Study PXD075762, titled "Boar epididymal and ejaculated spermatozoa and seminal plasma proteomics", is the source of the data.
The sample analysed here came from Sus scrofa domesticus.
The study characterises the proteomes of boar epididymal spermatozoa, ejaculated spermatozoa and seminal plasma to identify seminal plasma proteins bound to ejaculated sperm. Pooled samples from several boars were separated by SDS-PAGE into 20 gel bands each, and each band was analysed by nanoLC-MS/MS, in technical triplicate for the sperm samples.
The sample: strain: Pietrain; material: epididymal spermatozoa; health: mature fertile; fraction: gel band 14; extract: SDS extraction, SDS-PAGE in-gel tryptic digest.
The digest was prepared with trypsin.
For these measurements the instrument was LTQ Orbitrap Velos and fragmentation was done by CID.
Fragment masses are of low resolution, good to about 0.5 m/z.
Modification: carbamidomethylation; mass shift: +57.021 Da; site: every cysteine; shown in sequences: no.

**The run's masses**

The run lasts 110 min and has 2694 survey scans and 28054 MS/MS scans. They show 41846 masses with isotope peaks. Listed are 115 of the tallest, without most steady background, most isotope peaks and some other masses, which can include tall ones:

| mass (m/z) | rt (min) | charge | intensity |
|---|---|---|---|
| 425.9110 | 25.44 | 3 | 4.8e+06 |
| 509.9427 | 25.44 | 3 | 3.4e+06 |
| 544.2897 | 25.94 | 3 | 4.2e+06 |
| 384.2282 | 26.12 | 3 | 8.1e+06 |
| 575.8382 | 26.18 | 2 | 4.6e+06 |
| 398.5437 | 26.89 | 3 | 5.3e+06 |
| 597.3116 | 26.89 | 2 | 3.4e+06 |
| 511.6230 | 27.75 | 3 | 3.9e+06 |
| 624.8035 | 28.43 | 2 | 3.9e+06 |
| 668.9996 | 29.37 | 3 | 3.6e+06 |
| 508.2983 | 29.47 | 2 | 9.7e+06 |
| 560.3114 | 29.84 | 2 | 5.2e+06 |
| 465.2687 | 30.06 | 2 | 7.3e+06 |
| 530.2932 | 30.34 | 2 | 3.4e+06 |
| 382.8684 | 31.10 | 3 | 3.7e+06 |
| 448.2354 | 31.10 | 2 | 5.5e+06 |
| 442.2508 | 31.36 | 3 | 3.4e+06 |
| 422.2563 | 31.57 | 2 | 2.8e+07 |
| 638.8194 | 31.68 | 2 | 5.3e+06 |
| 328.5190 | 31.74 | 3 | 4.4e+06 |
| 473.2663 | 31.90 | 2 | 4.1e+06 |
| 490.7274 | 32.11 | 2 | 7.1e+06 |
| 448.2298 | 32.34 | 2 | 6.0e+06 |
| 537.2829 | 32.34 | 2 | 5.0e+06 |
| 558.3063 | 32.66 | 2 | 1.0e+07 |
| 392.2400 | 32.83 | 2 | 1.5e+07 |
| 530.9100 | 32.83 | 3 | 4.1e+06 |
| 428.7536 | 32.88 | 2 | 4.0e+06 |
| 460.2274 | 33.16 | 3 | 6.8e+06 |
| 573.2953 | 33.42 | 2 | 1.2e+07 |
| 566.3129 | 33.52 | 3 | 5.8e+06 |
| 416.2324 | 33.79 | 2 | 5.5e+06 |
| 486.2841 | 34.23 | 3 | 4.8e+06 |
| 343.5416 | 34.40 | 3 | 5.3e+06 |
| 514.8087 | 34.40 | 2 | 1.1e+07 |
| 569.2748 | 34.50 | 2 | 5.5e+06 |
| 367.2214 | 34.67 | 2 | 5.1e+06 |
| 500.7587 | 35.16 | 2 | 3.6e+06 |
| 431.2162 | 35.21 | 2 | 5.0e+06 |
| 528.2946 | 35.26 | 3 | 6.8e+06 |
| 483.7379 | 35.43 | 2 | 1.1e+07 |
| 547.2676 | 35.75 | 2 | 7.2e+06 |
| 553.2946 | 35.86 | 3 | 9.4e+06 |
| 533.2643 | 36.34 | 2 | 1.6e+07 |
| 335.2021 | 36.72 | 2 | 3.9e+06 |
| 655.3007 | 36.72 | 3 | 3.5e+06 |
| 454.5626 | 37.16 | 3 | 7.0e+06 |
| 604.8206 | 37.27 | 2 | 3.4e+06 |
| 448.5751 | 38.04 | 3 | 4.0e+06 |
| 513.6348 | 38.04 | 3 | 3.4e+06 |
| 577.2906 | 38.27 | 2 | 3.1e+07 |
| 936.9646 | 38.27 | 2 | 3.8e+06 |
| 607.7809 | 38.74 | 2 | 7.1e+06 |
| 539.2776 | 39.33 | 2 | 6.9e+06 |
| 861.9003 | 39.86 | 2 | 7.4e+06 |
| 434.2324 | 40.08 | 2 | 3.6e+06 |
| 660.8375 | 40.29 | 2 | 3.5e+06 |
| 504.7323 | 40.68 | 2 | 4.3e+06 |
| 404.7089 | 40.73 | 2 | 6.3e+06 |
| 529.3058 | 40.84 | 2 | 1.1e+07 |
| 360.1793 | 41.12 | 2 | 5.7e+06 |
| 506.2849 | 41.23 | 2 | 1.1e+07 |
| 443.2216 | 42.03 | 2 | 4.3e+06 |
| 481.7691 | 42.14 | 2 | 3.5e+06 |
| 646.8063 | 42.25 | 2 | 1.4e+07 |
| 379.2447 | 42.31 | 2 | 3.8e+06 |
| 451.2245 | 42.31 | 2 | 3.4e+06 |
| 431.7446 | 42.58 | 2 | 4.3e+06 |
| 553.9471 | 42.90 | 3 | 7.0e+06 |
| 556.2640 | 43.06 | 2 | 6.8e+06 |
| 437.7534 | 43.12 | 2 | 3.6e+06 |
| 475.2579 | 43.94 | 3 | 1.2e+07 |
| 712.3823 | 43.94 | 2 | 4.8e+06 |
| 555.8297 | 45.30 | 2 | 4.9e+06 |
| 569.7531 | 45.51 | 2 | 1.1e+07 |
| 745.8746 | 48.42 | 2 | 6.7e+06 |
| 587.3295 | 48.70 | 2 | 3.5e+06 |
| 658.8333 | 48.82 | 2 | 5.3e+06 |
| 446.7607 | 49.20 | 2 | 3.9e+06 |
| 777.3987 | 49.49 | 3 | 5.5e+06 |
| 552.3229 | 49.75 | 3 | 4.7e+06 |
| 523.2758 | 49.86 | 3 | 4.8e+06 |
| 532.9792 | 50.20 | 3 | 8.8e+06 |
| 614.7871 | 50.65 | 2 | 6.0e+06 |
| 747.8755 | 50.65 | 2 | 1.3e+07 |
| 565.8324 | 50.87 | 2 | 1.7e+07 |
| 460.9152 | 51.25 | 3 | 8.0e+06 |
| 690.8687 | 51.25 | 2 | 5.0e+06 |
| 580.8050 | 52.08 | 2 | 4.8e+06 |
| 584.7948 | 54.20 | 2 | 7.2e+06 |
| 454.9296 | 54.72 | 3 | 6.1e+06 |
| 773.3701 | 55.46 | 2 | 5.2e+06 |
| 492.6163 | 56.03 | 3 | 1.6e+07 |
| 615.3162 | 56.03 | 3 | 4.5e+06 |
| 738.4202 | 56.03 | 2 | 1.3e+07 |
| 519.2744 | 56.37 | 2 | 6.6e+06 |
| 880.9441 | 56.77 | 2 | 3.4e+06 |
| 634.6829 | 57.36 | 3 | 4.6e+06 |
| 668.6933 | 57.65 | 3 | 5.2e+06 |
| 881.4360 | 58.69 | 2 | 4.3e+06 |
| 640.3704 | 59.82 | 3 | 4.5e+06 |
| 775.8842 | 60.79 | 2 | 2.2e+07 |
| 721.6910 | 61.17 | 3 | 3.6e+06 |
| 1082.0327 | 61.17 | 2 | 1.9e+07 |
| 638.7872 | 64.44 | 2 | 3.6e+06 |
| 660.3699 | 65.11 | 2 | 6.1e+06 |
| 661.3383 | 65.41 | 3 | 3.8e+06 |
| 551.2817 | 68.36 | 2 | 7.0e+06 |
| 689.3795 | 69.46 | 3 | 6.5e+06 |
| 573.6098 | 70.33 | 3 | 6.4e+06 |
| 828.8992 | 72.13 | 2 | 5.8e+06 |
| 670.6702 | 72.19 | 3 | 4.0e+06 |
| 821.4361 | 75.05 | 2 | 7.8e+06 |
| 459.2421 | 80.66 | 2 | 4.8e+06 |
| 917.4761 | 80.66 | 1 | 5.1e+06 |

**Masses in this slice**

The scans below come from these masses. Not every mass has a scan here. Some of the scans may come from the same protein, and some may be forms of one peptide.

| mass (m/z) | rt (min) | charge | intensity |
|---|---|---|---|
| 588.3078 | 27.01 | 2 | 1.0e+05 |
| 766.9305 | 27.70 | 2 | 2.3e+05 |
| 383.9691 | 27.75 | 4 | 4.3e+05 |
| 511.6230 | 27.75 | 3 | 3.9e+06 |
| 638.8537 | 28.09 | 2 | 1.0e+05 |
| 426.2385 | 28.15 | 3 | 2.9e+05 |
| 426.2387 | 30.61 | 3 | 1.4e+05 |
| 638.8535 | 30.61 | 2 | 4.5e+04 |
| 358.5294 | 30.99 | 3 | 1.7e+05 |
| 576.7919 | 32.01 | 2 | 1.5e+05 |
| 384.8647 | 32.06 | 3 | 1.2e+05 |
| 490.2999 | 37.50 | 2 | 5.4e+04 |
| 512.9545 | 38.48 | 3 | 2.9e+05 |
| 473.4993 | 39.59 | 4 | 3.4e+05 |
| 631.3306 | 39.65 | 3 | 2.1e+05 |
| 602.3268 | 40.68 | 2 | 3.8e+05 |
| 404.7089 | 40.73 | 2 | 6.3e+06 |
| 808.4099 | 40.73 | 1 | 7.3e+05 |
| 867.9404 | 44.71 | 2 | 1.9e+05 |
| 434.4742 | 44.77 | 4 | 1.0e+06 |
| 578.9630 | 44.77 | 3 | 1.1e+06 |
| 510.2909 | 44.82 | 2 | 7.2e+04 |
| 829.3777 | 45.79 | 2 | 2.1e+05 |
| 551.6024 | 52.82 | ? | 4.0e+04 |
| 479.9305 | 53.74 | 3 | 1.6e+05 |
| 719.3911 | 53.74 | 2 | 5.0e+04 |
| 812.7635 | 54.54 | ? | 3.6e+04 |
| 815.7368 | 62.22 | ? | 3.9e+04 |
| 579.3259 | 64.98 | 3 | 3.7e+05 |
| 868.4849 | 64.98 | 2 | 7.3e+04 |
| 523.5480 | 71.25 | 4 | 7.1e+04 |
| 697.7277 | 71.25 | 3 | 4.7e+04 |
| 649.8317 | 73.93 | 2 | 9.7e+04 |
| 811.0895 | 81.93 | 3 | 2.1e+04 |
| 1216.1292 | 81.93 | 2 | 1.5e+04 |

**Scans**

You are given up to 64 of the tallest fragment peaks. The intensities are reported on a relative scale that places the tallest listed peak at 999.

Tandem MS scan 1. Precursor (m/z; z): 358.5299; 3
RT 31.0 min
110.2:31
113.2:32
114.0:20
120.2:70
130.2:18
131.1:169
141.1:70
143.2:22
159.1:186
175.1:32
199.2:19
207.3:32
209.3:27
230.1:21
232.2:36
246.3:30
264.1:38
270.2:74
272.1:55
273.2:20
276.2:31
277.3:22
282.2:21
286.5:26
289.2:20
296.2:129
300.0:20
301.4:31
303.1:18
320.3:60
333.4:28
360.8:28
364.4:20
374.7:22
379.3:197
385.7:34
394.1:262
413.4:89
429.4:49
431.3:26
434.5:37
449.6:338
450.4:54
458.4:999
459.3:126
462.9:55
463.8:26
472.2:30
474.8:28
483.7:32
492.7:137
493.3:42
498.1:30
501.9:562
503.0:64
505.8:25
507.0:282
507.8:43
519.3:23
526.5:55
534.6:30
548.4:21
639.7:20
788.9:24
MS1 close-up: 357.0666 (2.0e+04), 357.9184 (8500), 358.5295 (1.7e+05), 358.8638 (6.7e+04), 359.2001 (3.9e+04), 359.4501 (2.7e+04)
Candidate: ASEFILHTR
Estimated confidence: high
Interpreted peaks:
imm. H	110.2
imm. F	120.2
a2	131.1
b2	159.1
y1	175.1
b3-H2O	270.2
y2	276.2
y5²⁺	320.3
y6²⁺	394.1
y3	413.4
y7²⁺	458.4
y8²⁺	501.9
y4	526.5
b5	548.4

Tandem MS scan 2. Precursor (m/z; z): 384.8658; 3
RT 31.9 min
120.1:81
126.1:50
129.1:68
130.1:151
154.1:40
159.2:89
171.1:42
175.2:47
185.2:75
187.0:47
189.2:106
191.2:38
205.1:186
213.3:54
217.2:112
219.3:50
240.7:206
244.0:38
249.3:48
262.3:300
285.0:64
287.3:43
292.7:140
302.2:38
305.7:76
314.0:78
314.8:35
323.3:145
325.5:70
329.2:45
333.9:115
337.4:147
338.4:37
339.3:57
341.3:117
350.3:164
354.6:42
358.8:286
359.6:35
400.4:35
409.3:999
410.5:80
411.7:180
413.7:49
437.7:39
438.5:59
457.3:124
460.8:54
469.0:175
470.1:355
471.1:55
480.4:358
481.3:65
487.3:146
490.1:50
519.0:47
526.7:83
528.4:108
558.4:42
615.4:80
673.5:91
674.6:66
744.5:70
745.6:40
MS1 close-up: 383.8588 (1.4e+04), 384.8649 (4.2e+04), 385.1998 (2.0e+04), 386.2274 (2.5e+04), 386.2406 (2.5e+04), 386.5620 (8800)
Candidate: SEKAAWAFSR
Estimated confidence: high
Interpreted peaks:
imm. F	120.1
imm. W	159.2
y1	175.2
a2	189.2
b2	217.2
y4²⁺	240.7
y2	262.3
y5²⁺	333.9
b6²⁺	337.4
y3	409.3
y3 13C	410.5
y8²⁺	469.0
y4	480.4
y4 13C	481.3
b5	487.3
b6	673.5
b7	744.5
b7 13C	745.6

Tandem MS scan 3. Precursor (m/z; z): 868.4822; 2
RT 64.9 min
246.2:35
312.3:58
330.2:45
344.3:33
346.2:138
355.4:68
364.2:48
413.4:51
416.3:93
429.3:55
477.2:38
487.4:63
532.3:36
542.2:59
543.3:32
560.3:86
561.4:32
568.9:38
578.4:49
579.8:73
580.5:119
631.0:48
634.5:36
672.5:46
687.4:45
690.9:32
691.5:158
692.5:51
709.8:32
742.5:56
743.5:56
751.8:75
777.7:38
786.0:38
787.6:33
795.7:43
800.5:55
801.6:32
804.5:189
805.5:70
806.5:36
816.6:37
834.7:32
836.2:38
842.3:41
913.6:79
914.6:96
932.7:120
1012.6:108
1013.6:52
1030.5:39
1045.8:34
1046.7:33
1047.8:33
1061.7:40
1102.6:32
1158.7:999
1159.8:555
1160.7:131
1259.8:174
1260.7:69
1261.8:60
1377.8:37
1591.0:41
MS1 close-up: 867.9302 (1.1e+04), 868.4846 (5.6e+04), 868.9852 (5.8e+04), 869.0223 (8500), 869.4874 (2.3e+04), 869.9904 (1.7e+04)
Candidate: FSELTPEKLGFAGLVK
Estimated confidence: high
Interpreted peaks:
y2	246.2
b3-H2O	346.2
b3	364.2
y4	416.3
b4	477.2
y5	487.4
b5-H2O	560.3
b5-H2O 13C	561.4
b5	578.4
y6	634.5
y7	691.5
y7 13C	692.5
y8-NH3	787.6
y8	804.5
y8 13C	805.5
b8-H2O or y9-H2O	914.6
y9	932.7
y10	1061.7
b10	1102.6
y11	1158.7
y11 13C	1159.8
y12	1259.8
y12 13C	1260.7
b13	1377.8

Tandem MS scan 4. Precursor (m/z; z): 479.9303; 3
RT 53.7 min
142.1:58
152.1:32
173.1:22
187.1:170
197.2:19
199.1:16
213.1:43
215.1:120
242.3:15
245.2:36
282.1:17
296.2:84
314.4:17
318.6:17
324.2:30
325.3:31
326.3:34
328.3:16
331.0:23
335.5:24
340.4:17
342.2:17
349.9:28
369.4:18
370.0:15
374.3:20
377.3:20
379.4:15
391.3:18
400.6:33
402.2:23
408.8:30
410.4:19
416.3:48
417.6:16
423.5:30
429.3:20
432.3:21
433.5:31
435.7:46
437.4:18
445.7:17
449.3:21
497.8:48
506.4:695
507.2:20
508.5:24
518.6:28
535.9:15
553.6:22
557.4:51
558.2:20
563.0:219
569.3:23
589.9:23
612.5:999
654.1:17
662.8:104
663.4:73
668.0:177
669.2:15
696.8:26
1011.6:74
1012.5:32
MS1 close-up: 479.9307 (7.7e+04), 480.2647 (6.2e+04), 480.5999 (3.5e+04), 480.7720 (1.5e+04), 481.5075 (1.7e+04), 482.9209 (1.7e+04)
Candidate: LTVLPDELCHLK
Estimated confidence: high
Interpreted peaks:
a2	187.1
b2	215.1
b3-H2O	296.2
b8-H2O²⁺	432.3
y8²⁺	506.4
y4	557.4
y9²⁺	563.0
b10²⁺	589.9
y10²⁺	612.5
y11²⁺	662.8
y8	1011.6
y8 13C	1012.5

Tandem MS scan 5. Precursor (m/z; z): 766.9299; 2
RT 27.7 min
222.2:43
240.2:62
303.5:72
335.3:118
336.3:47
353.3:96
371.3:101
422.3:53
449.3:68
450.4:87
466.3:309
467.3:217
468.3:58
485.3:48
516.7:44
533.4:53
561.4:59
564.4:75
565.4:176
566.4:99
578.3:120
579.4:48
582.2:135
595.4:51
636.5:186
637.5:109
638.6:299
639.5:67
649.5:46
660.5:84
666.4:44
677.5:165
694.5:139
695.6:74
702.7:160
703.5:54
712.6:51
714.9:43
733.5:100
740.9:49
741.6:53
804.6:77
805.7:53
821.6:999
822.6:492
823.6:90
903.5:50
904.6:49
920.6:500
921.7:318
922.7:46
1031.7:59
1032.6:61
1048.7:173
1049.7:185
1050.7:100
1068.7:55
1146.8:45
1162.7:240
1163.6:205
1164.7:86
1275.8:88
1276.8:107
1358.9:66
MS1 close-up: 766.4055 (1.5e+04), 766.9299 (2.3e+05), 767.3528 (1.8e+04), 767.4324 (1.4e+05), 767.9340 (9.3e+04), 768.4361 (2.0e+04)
Candidate: EKLNQVANAVYKR
Estimated confidence: high
Interpreted peaks:
b2-H2O	240.2
y2	303.5
b3-H2O	353.3
b3	371.3
y3	466.3
b4	485.3
y4	565.4
y10²⁺	582.2
b5-H2O	595.4
y5	636.5
y11²⁺	638.6
b6-H2O	694.5
y12²⁺	702.7
b6	712.6
y6-NH3	733.5
y7	821.6
y7 13C	822.6
y8-NH3	903.5
y8	920.6
y8 13C	921.7
y9-NH3	1031.7
y9	1048.7
b10-H2O	1049.7
y10	1162.7
y10 13C	1163.6
y11	1275.8
b12	1358.9

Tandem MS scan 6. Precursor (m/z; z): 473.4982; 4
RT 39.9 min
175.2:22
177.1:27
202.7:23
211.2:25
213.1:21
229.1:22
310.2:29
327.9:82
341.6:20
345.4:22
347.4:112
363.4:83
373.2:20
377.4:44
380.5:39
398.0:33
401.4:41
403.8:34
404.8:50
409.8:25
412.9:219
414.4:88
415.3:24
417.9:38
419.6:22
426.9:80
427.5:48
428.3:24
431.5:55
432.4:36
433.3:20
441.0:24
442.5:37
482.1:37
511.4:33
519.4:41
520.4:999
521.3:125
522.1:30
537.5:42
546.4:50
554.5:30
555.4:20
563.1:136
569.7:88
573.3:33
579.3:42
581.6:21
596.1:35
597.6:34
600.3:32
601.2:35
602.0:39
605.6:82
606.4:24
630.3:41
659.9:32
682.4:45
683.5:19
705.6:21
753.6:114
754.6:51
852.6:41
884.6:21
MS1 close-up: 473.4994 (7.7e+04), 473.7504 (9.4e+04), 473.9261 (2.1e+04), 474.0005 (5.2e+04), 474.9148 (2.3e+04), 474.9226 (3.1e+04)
Candidate: GFGHIGIAVPDVHGACKR
Estimated confidence: medium
Interpreted peaks:
y1	175.2
y9³⁺	347.4
y7²⁺	414.4
b9²⁺	426.9
y9²⁺	520.4
y16³⁺	563.1
y10²⁺	569.7
y11²⁺	605.6
b7	682.4
b7 13C	683.5
b8	753.6
b8 13C	754.6
b9	852.6

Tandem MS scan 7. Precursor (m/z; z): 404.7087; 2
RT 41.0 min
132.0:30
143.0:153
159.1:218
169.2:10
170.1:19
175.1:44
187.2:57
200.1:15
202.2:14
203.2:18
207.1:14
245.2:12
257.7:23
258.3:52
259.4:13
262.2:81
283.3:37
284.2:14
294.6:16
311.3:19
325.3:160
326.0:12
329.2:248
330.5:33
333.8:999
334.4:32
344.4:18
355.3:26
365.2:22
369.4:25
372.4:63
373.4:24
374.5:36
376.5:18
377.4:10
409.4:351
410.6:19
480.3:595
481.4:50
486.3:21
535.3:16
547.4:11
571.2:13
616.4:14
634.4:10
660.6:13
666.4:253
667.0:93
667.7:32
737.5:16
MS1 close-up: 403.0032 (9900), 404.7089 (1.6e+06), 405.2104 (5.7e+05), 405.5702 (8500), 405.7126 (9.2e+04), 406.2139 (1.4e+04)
Relative to scan 2, this peptide measures about 344.17 Da lighter. Shared peaks include scan 2's y1, y2, y3, y4 and y5²⁺. Moved by the same mass: that scan's b5 to 143.0 (b2 here), b6 to 329.2 (b3 here).
Candidate: AAWAFSR
Estimated confidence: high
Interpreted peaks:
b2	143.0
imm. W	159.1
y1	175.1
y2	262.2
b3	329.2
y5²⁺	333.8
y6²⁺	369.4
y3	409.4
y3 13C	410.6
y4	480.3
y4 13C	481.4
y5	666.4

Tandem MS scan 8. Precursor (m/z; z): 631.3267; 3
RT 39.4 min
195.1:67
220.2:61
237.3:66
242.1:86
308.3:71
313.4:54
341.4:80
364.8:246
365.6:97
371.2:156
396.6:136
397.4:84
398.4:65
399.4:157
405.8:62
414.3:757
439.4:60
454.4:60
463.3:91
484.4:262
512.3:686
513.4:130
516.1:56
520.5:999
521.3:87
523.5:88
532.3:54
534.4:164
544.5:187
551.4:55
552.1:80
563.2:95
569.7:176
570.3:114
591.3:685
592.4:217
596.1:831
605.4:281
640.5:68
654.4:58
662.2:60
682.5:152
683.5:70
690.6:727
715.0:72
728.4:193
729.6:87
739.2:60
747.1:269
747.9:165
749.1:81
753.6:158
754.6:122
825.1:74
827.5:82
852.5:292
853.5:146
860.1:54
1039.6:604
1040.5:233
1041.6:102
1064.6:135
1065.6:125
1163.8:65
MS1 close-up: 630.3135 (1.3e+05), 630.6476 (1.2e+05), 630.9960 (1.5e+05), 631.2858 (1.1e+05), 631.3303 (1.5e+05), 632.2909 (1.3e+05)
Candidate: GFGHIGIAVPDVHGACKR isolated at M+1
Estimated confidence: fairly high
Interpreted peaks:
y6²⁺	364.8
a4	371.2
b4	399.4
y7²⁺	414.3
y3	463.3
b5	512.3
b5 13C	513.4
y9²⁺	520.5
y4	534.4
b6-H2O	551.4
y16³⁺	563.2
y5	591.3
y5 13C	592.4
y11²⁺	605.4
y12²⁺	662.2
b7	682.5
b7 13C	683.5
y13²⁺	690.6
b15²⁺	715.0
y6	728.4
y6 13C	729.6
y14²⁺	747.1
b8	753.6
y7	827.5
b9	852.5
b9 13C	853.5
y9	1039.6
y9 13C	1040.5
b11	1064.6
b12	1163.8

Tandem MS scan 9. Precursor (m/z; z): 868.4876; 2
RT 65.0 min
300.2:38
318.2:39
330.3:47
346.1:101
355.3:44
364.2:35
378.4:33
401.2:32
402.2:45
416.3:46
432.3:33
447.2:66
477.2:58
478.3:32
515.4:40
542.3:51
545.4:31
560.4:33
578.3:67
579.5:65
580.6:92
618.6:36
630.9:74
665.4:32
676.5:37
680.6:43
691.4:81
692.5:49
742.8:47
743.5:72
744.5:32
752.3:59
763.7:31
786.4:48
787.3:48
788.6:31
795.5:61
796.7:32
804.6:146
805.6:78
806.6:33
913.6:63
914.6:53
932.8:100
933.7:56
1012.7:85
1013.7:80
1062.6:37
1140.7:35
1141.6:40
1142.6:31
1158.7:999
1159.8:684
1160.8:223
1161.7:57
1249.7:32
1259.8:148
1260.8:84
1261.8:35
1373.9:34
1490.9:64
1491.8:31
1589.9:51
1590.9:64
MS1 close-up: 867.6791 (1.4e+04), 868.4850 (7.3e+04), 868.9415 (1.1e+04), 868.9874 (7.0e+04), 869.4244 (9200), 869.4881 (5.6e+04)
Same precursor as scan 3 and at about the same time. Shared peaks include scan 3's b4, b5, y4, y7, y8, y9, y11 and y12.
Candidate: FSELTPEKLGFAGLVK
Estimated confidence: high
Interpreted peaks:
b3-H2O	346.1
b3	364.2
y4	416.3
b4	477.2
b5-H2O	560.4
b5	578.3
y7	691.4
y8	804.6
y8 13C	805.6
y9	932.8
y9 13C	933.7
y11-H2O	1140.7
y11	1158.7
y11 13C	1159.8
b11	1249.7
y12	1259.8
y12 13C	1260.8
b14	1490.9
b14 13C	1491.8
b15	1589.9

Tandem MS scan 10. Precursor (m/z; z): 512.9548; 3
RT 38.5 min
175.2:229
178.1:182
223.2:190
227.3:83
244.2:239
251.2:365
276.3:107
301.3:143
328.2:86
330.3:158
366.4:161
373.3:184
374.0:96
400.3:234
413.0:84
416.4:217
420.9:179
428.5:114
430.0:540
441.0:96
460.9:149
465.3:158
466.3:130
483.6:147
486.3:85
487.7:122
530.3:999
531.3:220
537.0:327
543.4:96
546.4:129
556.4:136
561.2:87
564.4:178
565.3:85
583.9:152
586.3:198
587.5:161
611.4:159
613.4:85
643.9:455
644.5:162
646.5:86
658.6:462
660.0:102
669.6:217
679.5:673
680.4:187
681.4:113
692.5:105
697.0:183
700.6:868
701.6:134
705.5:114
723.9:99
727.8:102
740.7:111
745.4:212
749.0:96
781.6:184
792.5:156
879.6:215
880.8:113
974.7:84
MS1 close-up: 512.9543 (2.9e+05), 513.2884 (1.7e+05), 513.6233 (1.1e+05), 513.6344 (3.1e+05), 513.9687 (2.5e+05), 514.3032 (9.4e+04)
Candidate: HLDVVDLSKNQIR
Estimated confidence: high
Interpreted peaks:
y1	175.2
a2	223.2
b2	251.2
y6²⁺	373.3
y3	416.4
y7²⁺	430.0
b4	465.3
y4	530.3
y4 13C	531.3
y9²⁺	537.0
b5-H2O	546.4
b5	564.4
b5 13C	565.3
y10²⁺	586.3
y11²⁺	643.9
y5	658.6
b6	679.5
b6 13C	680.4
y12²⁺	700.6
y6	745.4
b7	792.5
b8	879.6

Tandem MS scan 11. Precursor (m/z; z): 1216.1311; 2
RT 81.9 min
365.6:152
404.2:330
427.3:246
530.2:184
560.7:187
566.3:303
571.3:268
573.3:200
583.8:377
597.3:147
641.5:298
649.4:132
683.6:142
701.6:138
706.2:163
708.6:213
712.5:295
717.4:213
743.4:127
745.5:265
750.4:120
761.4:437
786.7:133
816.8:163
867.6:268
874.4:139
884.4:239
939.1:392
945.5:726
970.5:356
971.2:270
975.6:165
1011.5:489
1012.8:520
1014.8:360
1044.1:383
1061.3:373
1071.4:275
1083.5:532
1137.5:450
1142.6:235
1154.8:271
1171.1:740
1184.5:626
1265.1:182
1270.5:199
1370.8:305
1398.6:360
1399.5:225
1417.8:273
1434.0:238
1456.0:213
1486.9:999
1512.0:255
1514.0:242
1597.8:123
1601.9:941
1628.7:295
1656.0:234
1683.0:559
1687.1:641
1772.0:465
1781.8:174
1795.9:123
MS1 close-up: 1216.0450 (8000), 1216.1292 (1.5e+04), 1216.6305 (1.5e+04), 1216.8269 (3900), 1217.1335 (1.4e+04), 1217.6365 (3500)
Candidate: IAAFADAAVDPIDFPTAPAYAVPK
Estimated confidence: fairly high
Interpreted peaks:
b6-H2O	571.3
y7	745.5
b10	945.5
y10	1014.8
b14	1417.8
y14	1486.9
y15	1601.9
y17	1772.0

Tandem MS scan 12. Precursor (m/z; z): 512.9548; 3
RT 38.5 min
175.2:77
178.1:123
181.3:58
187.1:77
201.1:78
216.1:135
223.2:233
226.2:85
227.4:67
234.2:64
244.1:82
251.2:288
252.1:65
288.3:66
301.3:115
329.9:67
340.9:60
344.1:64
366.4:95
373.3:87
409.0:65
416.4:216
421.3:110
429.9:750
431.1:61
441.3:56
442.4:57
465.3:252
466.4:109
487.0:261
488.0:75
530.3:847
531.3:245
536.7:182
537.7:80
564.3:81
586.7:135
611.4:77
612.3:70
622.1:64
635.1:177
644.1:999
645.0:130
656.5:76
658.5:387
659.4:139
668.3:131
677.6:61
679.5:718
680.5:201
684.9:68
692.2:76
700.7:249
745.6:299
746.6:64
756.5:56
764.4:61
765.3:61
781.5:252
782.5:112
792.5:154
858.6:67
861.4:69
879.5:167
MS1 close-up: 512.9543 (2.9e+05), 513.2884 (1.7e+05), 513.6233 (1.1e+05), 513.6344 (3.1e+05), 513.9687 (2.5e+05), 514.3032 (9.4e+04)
The same precursor as scan 10 and at about the same time. Shared peaks include that scan's y4, y5, y6, y6²⁺, y7²⁺, y10²⁺, y11²⁺ and y12²⁺.
Candidate: HLDVVDLSKNQIR
Estimated confidence: high
Interpreted peaks:
y1	175.2
a2	223.2
b2	251.2
y2	288.3
b3	366.4
y6²⁺	373.3
y3	416.4
y7²⁺	429.9
b4	465.3
b4 13C	466.4
y4	530.3
y4 13C	531.3
b5	564.3
y10²⁺	586.7
y11²⁺	644.1
y5	658.5
y5 13C	659.4
b6	679.5
b6 13C	680.5
y12²⁺	700.7
y6	745.6
y6 13C	746.6
b7	792.5
y7	858.6
b8	879.5

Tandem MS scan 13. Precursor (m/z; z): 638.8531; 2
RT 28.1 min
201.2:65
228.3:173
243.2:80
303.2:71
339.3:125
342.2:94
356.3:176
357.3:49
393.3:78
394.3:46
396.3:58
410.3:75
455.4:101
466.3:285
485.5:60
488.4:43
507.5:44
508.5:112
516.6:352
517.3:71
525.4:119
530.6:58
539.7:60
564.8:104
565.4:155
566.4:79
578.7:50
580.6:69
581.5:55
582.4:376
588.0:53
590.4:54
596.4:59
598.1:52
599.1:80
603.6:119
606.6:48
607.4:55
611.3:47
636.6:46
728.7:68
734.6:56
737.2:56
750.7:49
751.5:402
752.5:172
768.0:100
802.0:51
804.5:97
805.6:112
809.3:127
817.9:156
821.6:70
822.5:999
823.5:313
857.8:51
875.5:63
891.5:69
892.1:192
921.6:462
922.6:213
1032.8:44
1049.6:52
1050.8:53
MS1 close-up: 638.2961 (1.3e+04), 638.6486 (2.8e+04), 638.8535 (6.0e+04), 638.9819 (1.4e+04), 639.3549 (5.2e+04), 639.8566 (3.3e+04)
Compared with scan 5, the neutral mass is about 256.15 Da lighter. The peaks in common include scan 5's y2, y3, y4, y5 and y10²⁺.
Candidate: LNQVAN[Deamidated]AVYKR
Estimated confidence: high
Interpreted peaks:
b2	228.3
y2	303.2
b3-NH3	339.3
b3	356.3
b3 13C	357.3
b4	455.4
y3	466.3
y9²⁺	525.4
y4	565.4
y10²⁺	582.4
y5	636.6
y6	751.5
y6 13C	752.5
y7-H2O	804.5
y7	822.5
y7 13C	823.5
y8	921.6
y8 13C	922.6

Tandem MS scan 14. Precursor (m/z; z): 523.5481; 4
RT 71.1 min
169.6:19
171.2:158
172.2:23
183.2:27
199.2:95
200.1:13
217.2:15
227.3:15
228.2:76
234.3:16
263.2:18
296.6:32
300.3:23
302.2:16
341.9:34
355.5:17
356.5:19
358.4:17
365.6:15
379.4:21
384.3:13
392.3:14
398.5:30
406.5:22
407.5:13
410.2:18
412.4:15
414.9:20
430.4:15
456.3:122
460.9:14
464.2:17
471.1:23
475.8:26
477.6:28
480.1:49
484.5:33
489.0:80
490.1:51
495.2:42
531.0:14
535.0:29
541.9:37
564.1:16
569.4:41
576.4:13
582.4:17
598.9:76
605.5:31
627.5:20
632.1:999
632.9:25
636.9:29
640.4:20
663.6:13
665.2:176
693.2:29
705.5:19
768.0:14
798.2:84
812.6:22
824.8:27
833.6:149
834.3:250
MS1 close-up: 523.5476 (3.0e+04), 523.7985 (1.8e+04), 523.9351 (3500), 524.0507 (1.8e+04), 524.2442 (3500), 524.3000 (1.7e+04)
Candidate: VVVKAPDEETLVELLTHAK
Estimated confidence: high
Interpreted peaks:
a2	171.2
b2	199.2
y4	456.3
b9²⁺	484.5
b10²⁺	535.0
y5	569.4
y11²⁺	627.5
y17³⁺ or b12-H2O²⁺	632.1
y18³⁺ or y6-NH3	665.2
y14²⁺	798.2
y15²⁺	833.6

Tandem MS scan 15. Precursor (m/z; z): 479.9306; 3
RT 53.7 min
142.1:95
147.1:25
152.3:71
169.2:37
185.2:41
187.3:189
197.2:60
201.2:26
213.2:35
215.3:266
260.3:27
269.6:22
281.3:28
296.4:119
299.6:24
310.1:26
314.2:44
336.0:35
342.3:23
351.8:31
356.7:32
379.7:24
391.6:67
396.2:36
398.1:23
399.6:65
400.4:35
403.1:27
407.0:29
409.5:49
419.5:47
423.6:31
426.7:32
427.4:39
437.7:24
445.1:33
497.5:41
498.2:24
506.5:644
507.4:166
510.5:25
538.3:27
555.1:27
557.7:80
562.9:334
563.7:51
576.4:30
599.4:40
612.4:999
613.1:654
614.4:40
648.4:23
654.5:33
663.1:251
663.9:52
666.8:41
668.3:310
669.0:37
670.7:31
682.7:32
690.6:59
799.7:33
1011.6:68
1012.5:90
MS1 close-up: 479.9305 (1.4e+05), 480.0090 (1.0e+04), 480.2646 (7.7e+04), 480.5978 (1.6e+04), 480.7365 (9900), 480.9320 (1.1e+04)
Same precursor as scan 4 and at about the same time. The peaks in common include that scan's b2, y4, y8, y8²⁺, y9²⁺, y10²⁺ and y11²⁺.
Candidate: LTVLPDELCHLK
Estimated confidence: high
Interpreted peaks:
y1	147.1
a2	187.3
b2-H2O	197.2
b2	215.3
y2	260.3
b3-H2O	296.4
b3	314.2
b4	427.4
y8²⁺	506.5
y4	557.7
y9²⁺	562.9
y10²⁺	612.4
y11²⁺	663.1
y8	1011.6

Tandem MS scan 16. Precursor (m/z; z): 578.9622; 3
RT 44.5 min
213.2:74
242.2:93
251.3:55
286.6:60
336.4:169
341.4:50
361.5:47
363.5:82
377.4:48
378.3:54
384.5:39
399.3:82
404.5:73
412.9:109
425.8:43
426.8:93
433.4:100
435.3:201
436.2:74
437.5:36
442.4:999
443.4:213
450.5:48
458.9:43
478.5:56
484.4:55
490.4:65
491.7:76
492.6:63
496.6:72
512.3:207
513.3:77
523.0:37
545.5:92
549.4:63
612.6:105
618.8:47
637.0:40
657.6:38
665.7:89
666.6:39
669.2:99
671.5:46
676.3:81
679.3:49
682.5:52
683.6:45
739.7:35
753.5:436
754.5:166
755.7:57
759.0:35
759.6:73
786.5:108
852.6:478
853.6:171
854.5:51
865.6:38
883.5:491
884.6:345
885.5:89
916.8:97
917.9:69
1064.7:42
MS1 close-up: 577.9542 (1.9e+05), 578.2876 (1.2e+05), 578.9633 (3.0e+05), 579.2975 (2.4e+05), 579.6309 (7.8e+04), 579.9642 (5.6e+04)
Candidate: GFGHIGIAVPDVHGACK
Estimated confidence: high
Interpreted peaks:
y6²⁺	336.4
b8²⁺	377.4
y3	378.3
b4	399.3
b9²⁺	426.8
y8-H2O²⁺	433.4
y4	435.3
y4 13C	436.2
y8²⁺	442.4
a5	484.4
b5	512.3
b5 13C	513.3
y12²⁺	612.6
y13²⁺	669.2
y6	671.5
b7	682.5
b8	753.5
b8 13C	754.5
b9	852.6
b9 13C	853.6
y8	883.5
y8 13C	884.6
b11	1064.7

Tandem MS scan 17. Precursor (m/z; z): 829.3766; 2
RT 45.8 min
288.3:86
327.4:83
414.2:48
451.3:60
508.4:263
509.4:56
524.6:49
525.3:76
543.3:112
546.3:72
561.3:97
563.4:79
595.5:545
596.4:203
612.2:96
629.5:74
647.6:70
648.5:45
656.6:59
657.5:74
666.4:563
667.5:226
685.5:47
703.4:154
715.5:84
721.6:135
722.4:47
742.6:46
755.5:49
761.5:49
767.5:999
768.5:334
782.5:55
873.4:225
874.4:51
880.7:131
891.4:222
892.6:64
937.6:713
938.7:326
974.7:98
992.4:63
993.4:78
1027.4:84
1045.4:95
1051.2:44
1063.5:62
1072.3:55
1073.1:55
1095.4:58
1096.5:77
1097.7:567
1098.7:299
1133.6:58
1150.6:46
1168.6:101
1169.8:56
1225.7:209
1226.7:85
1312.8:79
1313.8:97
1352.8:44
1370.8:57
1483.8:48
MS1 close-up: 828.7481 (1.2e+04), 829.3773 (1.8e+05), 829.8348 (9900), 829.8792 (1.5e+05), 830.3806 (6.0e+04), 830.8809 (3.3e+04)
Candidate: TDESGACGLTASGYIR
Estimated confidence: high
Interpreted peaks:
y2	288.3
y3	451.3
y4	508.4
y4 13C	509.4
b6-H2O	543.3
b6	561.3
y5	595.5
y5 13C	596.4
y6	666.4
y6 13C	667.5
b7-H2O	703.4
y14²⁺	721.6
y7	767.5
y7 13C	768.5
b9-H2O	873.4
b9-H2O 13C	874.4
y8	880.7
b9	891.4
b9 13C	892.6
y9	937.6
y9 13C	938.7
b10	992.4
b11	1063.5
y10	1097.7
y10 13C	1098.7
b12	1150.6
y11	1168.6
y11 13C	1169.8
y12	1225.7
y12 13C	1226.7
y13	1312.8
b14	1370.8
b15	1483.8

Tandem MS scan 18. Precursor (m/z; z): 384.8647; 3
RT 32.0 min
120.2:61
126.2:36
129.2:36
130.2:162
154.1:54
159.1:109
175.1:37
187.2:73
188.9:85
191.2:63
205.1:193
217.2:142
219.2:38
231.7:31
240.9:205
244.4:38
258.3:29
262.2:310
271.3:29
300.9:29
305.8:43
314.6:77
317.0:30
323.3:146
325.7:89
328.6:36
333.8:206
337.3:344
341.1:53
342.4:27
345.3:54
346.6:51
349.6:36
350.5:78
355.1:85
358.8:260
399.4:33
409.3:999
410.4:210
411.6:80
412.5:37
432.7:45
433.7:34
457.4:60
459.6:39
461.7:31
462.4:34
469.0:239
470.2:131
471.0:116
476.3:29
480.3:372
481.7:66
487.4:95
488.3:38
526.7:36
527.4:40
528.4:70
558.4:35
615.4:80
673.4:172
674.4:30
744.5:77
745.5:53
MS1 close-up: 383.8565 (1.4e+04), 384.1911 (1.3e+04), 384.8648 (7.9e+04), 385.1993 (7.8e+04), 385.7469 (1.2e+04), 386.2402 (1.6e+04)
Same precursor as scan 2 and at about the same time. Shared peaks include that scan's b7, y1, y2, y3, y4, y4²⁺, y5²⁺ and y8²⁺.
Candidate: SEKAAWAFSR
Estimated confidence: high
Interpreted peaks:
imm. F	120.2
imm. W	159.1
y1	175.1
b2	217.2
y4²⁺	240.9
y2	262.2
y5²⁺	333.8
b6²⁺	337.3
b3	345.3
y3	409.3
y3 13C	410.4
y8²⁺	469.0
y4	480.3
b5	487.4
b5 13C	488.3
b6	673.4
b6 13C	674.4
b7	744.5

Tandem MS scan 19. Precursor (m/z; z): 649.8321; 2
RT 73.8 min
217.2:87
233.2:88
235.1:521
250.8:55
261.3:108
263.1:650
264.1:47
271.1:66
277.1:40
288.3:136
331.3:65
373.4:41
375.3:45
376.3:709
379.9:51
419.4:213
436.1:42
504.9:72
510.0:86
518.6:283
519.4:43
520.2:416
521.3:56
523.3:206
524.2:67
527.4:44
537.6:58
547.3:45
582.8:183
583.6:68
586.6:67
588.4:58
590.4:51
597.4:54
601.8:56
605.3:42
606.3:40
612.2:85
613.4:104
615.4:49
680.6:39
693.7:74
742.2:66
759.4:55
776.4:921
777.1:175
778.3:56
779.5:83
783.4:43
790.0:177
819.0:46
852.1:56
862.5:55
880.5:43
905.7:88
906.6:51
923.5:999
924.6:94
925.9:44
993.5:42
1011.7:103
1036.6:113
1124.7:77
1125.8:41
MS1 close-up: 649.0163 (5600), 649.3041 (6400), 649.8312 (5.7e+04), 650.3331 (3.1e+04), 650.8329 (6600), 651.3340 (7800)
Candidate: DFLFQQTMLR
Estimated confidence: high
Interpreted peaks:
a2	235.1
b2	263.1
y2	288.3
b3	376.3
y3	419.4
y8-H2O²⁺	510.0
y4	520.2
y4 13C	521.3
b4	523.3
b4 13C	524.2
y6-NH3	759.4
y6	776.4
b6	779.5
b7-H2O	862.5
b7	880.5
y7-H2O	905.7
y7	923.5
y7 13C	924.6
b8-H2O	993.5
b8	1011.7
y8	1036.6
b9	1124.7
b9 13C	1125.8

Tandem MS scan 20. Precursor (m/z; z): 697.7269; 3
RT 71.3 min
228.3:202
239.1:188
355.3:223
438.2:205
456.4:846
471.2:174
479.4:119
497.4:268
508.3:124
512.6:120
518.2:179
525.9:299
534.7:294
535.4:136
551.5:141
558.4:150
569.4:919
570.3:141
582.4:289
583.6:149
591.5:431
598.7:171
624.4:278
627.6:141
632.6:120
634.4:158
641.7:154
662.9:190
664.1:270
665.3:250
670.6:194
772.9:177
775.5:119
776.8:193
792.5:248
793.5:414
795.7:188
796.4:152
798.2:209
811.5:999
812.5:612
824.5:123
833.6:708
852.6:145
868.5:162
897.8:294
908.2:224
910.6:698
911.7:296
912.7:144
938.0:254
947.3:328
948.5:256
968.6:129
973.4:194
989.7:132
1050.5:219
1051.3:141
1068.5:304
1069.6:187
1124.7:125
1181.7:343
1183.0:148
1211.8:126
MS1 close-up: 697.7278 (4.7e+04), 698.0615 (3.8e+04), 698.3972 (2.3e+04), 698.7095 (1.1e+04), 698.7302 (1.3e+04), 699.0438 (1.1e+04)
The same neutral mass as scan 14, in a different charge state and at about the same time. Recurring here: that scan's y4, y5, y11²⁺, y14²⁺ and y15²⁺.
Candidate: VVVKAPDEETLVELLTHAK
Estimated confidence: high
Interpreted peaks:
y3	355.3
y4	456.4
b5-H2O	479.4
b5	497.4
y9²⁺	512.6
b10-H2O²⁺	525.9
y5	569.4
y5 13C	570.3
b11-H2O²⁺	582.4
b11²⁺	591.5
y11²⁺	627.6
y7-H2O	793.5
y14²⁺	798.2
y7	811.5
y7 13C	812.5
y15²⁺	833.6
y16²⁺	897.8
y8	910.6
y8 13C	911.7
y17²⁺	947.3
b18²⁺	973.4
b10	1068.5
b10 13C	1069.6
y10	1124.7
b11	1181.7

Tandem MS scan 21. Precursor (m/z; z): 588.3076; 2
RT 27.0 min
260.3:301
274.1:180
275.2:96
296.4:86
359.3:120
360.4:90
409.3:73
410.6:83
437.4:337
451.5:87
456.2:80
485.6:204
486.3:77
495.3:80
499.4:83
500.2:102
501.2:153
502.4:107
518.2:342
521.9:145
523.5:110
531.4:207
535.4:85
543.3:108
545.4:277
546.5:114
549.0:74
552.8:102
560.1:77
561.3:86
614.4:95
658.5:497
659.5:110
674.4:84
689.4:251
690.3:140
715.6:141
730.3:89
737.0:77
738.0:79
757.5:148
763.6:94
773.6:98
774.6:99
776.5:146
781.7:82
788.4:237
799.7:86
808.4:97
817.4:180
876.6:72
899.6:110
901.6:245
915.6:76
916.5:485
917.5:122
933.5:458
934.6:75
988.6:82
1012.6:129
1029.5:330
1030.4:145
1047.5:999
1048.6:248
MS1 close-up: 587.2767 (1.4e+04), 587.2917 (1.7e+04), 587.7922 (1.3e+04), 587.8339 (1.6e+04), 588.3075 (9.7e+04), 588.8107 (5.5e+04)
Candidate: NCKVTSEPLK
Estimated confidence: fairly high
Interpreted peaks:
y2	260.3
y8²⁺	451.5
y4	486.3
y9²⁺	531.4
y6	674.4
y7	773.6
y8	901.6
b8	916.5
b8 13C	917.5
b9-NH3	1012.6
b9	1029.5
b9 13C	1030.4

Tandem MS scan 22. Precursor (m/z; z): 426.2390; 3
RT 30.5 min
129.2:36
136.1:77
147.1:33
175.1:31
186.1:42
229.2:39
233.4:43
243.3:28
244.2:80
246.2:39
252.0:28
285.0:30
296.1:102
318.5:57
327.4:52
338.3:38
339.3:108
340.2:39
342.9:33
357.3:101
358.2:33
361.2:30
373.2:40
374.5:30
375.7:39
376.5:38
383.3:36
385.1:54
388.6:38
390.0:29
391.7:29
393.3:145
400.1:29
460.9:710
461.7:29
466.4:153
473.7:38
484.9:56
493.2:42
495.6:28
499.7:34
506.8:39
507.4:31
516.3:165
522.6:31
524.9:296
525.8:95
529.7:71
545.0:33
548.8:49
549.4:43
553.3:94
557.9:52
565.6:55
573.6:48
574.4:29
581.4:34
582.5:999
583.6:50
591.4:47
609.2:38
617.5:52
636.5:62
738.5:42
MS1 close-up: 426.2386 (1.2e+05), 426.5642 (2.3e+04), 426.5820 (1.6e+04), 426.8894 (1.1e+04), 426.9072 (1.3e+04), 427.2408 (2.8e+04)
Same neutral mass as scan 13, in a different charge state, but 2 min later. A modification may sit on another residue here, which would move the fragments between the two sites. The peaks in common include that scan's y3, y4, y5, y9²⁺ and y10²⁺.
Candidate: LN[Deamidated]QVANAVYKR
Estimated confidence: fairly high
Interpreted peaks:
imm. Y	136.1
y1	175.1
b2	229.2
b3-H2O	339.3
b3	357.3
b3 13C	358.2
y8²⁺	460.9
y3	466.4
y9²⁺	524.9
y4	565.6
y10²⁺	582.5
y5	636.5

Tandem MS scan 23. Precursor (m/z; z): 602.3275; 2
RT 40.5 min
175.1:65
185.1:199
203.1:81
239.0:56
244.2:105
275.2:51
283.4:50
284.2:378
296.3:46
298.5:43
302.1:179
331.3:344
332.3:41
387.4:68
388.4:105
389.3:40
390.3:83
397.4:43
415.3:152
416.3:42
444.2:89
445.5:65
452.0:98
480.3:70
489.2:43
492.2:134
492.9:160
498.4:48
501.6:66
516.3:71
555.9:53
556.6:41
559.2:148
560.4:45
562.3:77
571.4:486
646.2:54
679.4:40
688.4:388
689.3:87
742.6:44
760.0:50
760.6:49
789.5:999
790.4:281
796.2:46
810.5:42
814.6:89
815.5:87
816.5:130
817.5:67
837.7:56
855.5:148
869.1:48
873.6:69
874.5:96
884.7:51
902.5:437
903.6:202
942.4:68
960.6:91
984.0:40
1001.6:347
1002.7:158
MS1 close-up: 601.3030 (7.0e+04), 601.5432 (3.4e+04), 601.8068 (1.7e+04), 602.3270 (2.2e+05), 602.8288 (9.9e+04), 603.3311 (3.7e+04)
Candidate: TTVLTEDISPK
Estimated confidence: high
Interpreted peaks:
a2	175.1
b2-H2O	185.1
b2	203.1
y2	244.2
b3-H2O	284.2
b3	302.1
y3	331.3
b4-H2O	397.4
b4	415.3
b4 13C	416.3
y4	444.2
y8²⁺	452.0
b5-H2O	498.4
b5	516.3
y5	559.2
y6	688.4
y6 13C	689.3
y7	789.5
y7 13C	790.4
b8-H2O	855.5
b8	873.6
y8	902.5
y8 13C	903.6
b9-H2O	942.4
b9	960.6
y9	1001.6
y9 13C	1002.7

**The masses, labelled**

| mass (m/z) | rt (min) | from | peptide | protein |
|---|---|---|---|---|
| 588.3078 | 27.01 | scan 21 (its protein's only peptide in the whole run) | NCKVTSEPLK | MRNIP (rests on one peptide) |
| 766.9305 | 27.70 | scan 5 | EKLNQVANAVYKR | IZUMO family member 4 (A0A4X1VU45) |
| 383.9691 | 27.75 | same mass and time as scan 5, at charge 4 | EKLNQVANAVYKR | IZUMO family member 4 (A0A4X1VU45) |
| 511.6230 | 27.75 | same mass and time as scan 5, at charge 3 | EKLNQVANAVYKR | IZUMO family member 4 (A0A4X1VU45) |
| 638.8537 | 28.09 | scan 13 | LNQVAN[Deamidated]AVYKR | IZUMO family member 4 (A0A4X1VU45) |
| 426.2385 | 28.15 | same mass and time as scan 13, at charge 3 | LNQVAN[Deamidated]AVYKR | IZUMO family member 4 (A0A4X1VU45) |
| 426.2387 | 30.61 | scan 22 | LN[Deamidated]QVANAVYKR | IZUMO family member 4 (A0A4X1VU45) |
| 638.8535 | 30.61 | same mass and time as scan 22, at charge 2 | LN[Deamidated]QVANAVYKR | IZUMO family member 4 (A0A4X1VU45) |
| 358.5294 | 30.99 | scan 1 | ASEFILHTR | PLCZ |
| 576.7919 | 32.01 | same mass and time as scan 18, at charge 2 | SEKAAWAFSR | GLO1 |
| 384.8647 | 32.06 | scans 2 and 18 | SEKAAWAFSR | GLO1 |
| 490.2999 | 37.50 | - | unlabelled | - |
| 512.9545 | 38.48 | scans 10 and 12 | HLDVVDLSKNQIR | LRRC57 |
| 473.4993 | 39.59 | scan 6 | GFGHIGIAVPDVHGACKR (uncertain) | GLO1, if the peptide is right |
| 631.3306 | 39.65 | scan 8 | GFGHIGIAVPDVHGACKR isolated at M+1 | GLO1 |
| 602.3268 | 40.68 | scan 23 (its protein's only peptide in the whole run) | TTVLTEDISPK | BPIFA3 (rests on one peptide) |
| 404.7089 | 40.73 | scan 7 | AAWAFSR | GLO1 |
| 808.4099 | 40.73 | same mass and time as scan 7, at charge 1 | AAWAFSR | GLO1 |
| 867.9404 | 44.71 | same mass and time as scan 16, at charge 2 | GFGHIGIAVPDVHGACK | GLO1 |
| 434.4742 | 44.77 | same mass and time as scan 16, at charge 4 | GFGHIGIAVPDVHGACK | GLO1 |
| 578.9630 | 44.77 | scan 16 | GFGHIGIAVPDVHGACK | GLO1 |
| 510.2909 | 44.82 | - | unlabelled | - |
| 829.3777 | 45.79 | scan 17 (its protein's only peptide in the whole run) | TDESGACGLTASGYIR | ADAM2 (rests on one peptide) |
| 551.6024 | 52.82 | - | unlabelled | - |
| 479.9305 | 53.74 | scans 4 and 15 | LTVLPDELCHLK | LRRC57 |
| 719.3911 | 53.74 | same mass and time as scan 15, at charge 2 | LTVLPDELCHLK | LRRC57 |
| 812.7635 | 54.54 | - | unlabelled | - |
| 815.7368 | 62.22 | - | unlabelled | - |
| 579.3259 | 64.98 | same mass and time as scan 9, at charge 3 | FSELTPEKLGFAGLVK | T-complex protein 1 subunit epsilon (A0A8D1CTH2) |
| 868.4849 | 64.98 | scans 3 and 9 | FSELTPEKLGFAGLVK | T-complex protein 1 subunit epsilon (A0A8D1CTH2) |
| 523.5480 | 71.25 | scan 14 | VVVKAPDEETLVELLTHAK | PTRH2 |
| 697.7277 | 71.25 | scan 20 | VVVKAPDEETLVELLTHAK | PTRH2 |
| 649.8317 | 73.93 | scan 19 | DFLFQQTMLR | GLO1 |
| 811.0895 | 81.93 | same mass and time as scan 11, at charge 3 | IAAFADAAVDPIDFPTAPAYAVPK | a variant or close relative of ACAT1 |
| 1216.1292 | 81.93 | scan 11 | IAAFADAAVDPIDFPTAPAYAVPK | a variant or close relative of ACAT1 |

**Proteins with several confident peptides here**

- Scans 2, 7, 8, 16, 18 and 19: 5 peptides of Lactoylglutathione lyase (GLO1, A0A0B8RTN5). These scans cover residues 29-38, 86-95 and 124-141 of its 184 residues. Scan 6 may belong here too.
- Scans 4, 10, 12 and 15: 2 peptides of Leucine-rich repeat-containing protein 57 (LRRC57, F1SI25). These scans cover residues 74-85 and 132-144 of its 239 residues.
- Scans 5, 13 and 22: 2 peptides of IZUMO family member 4 (A0A4X1VU45). These scans cover residues 125-137 of its 269 residues.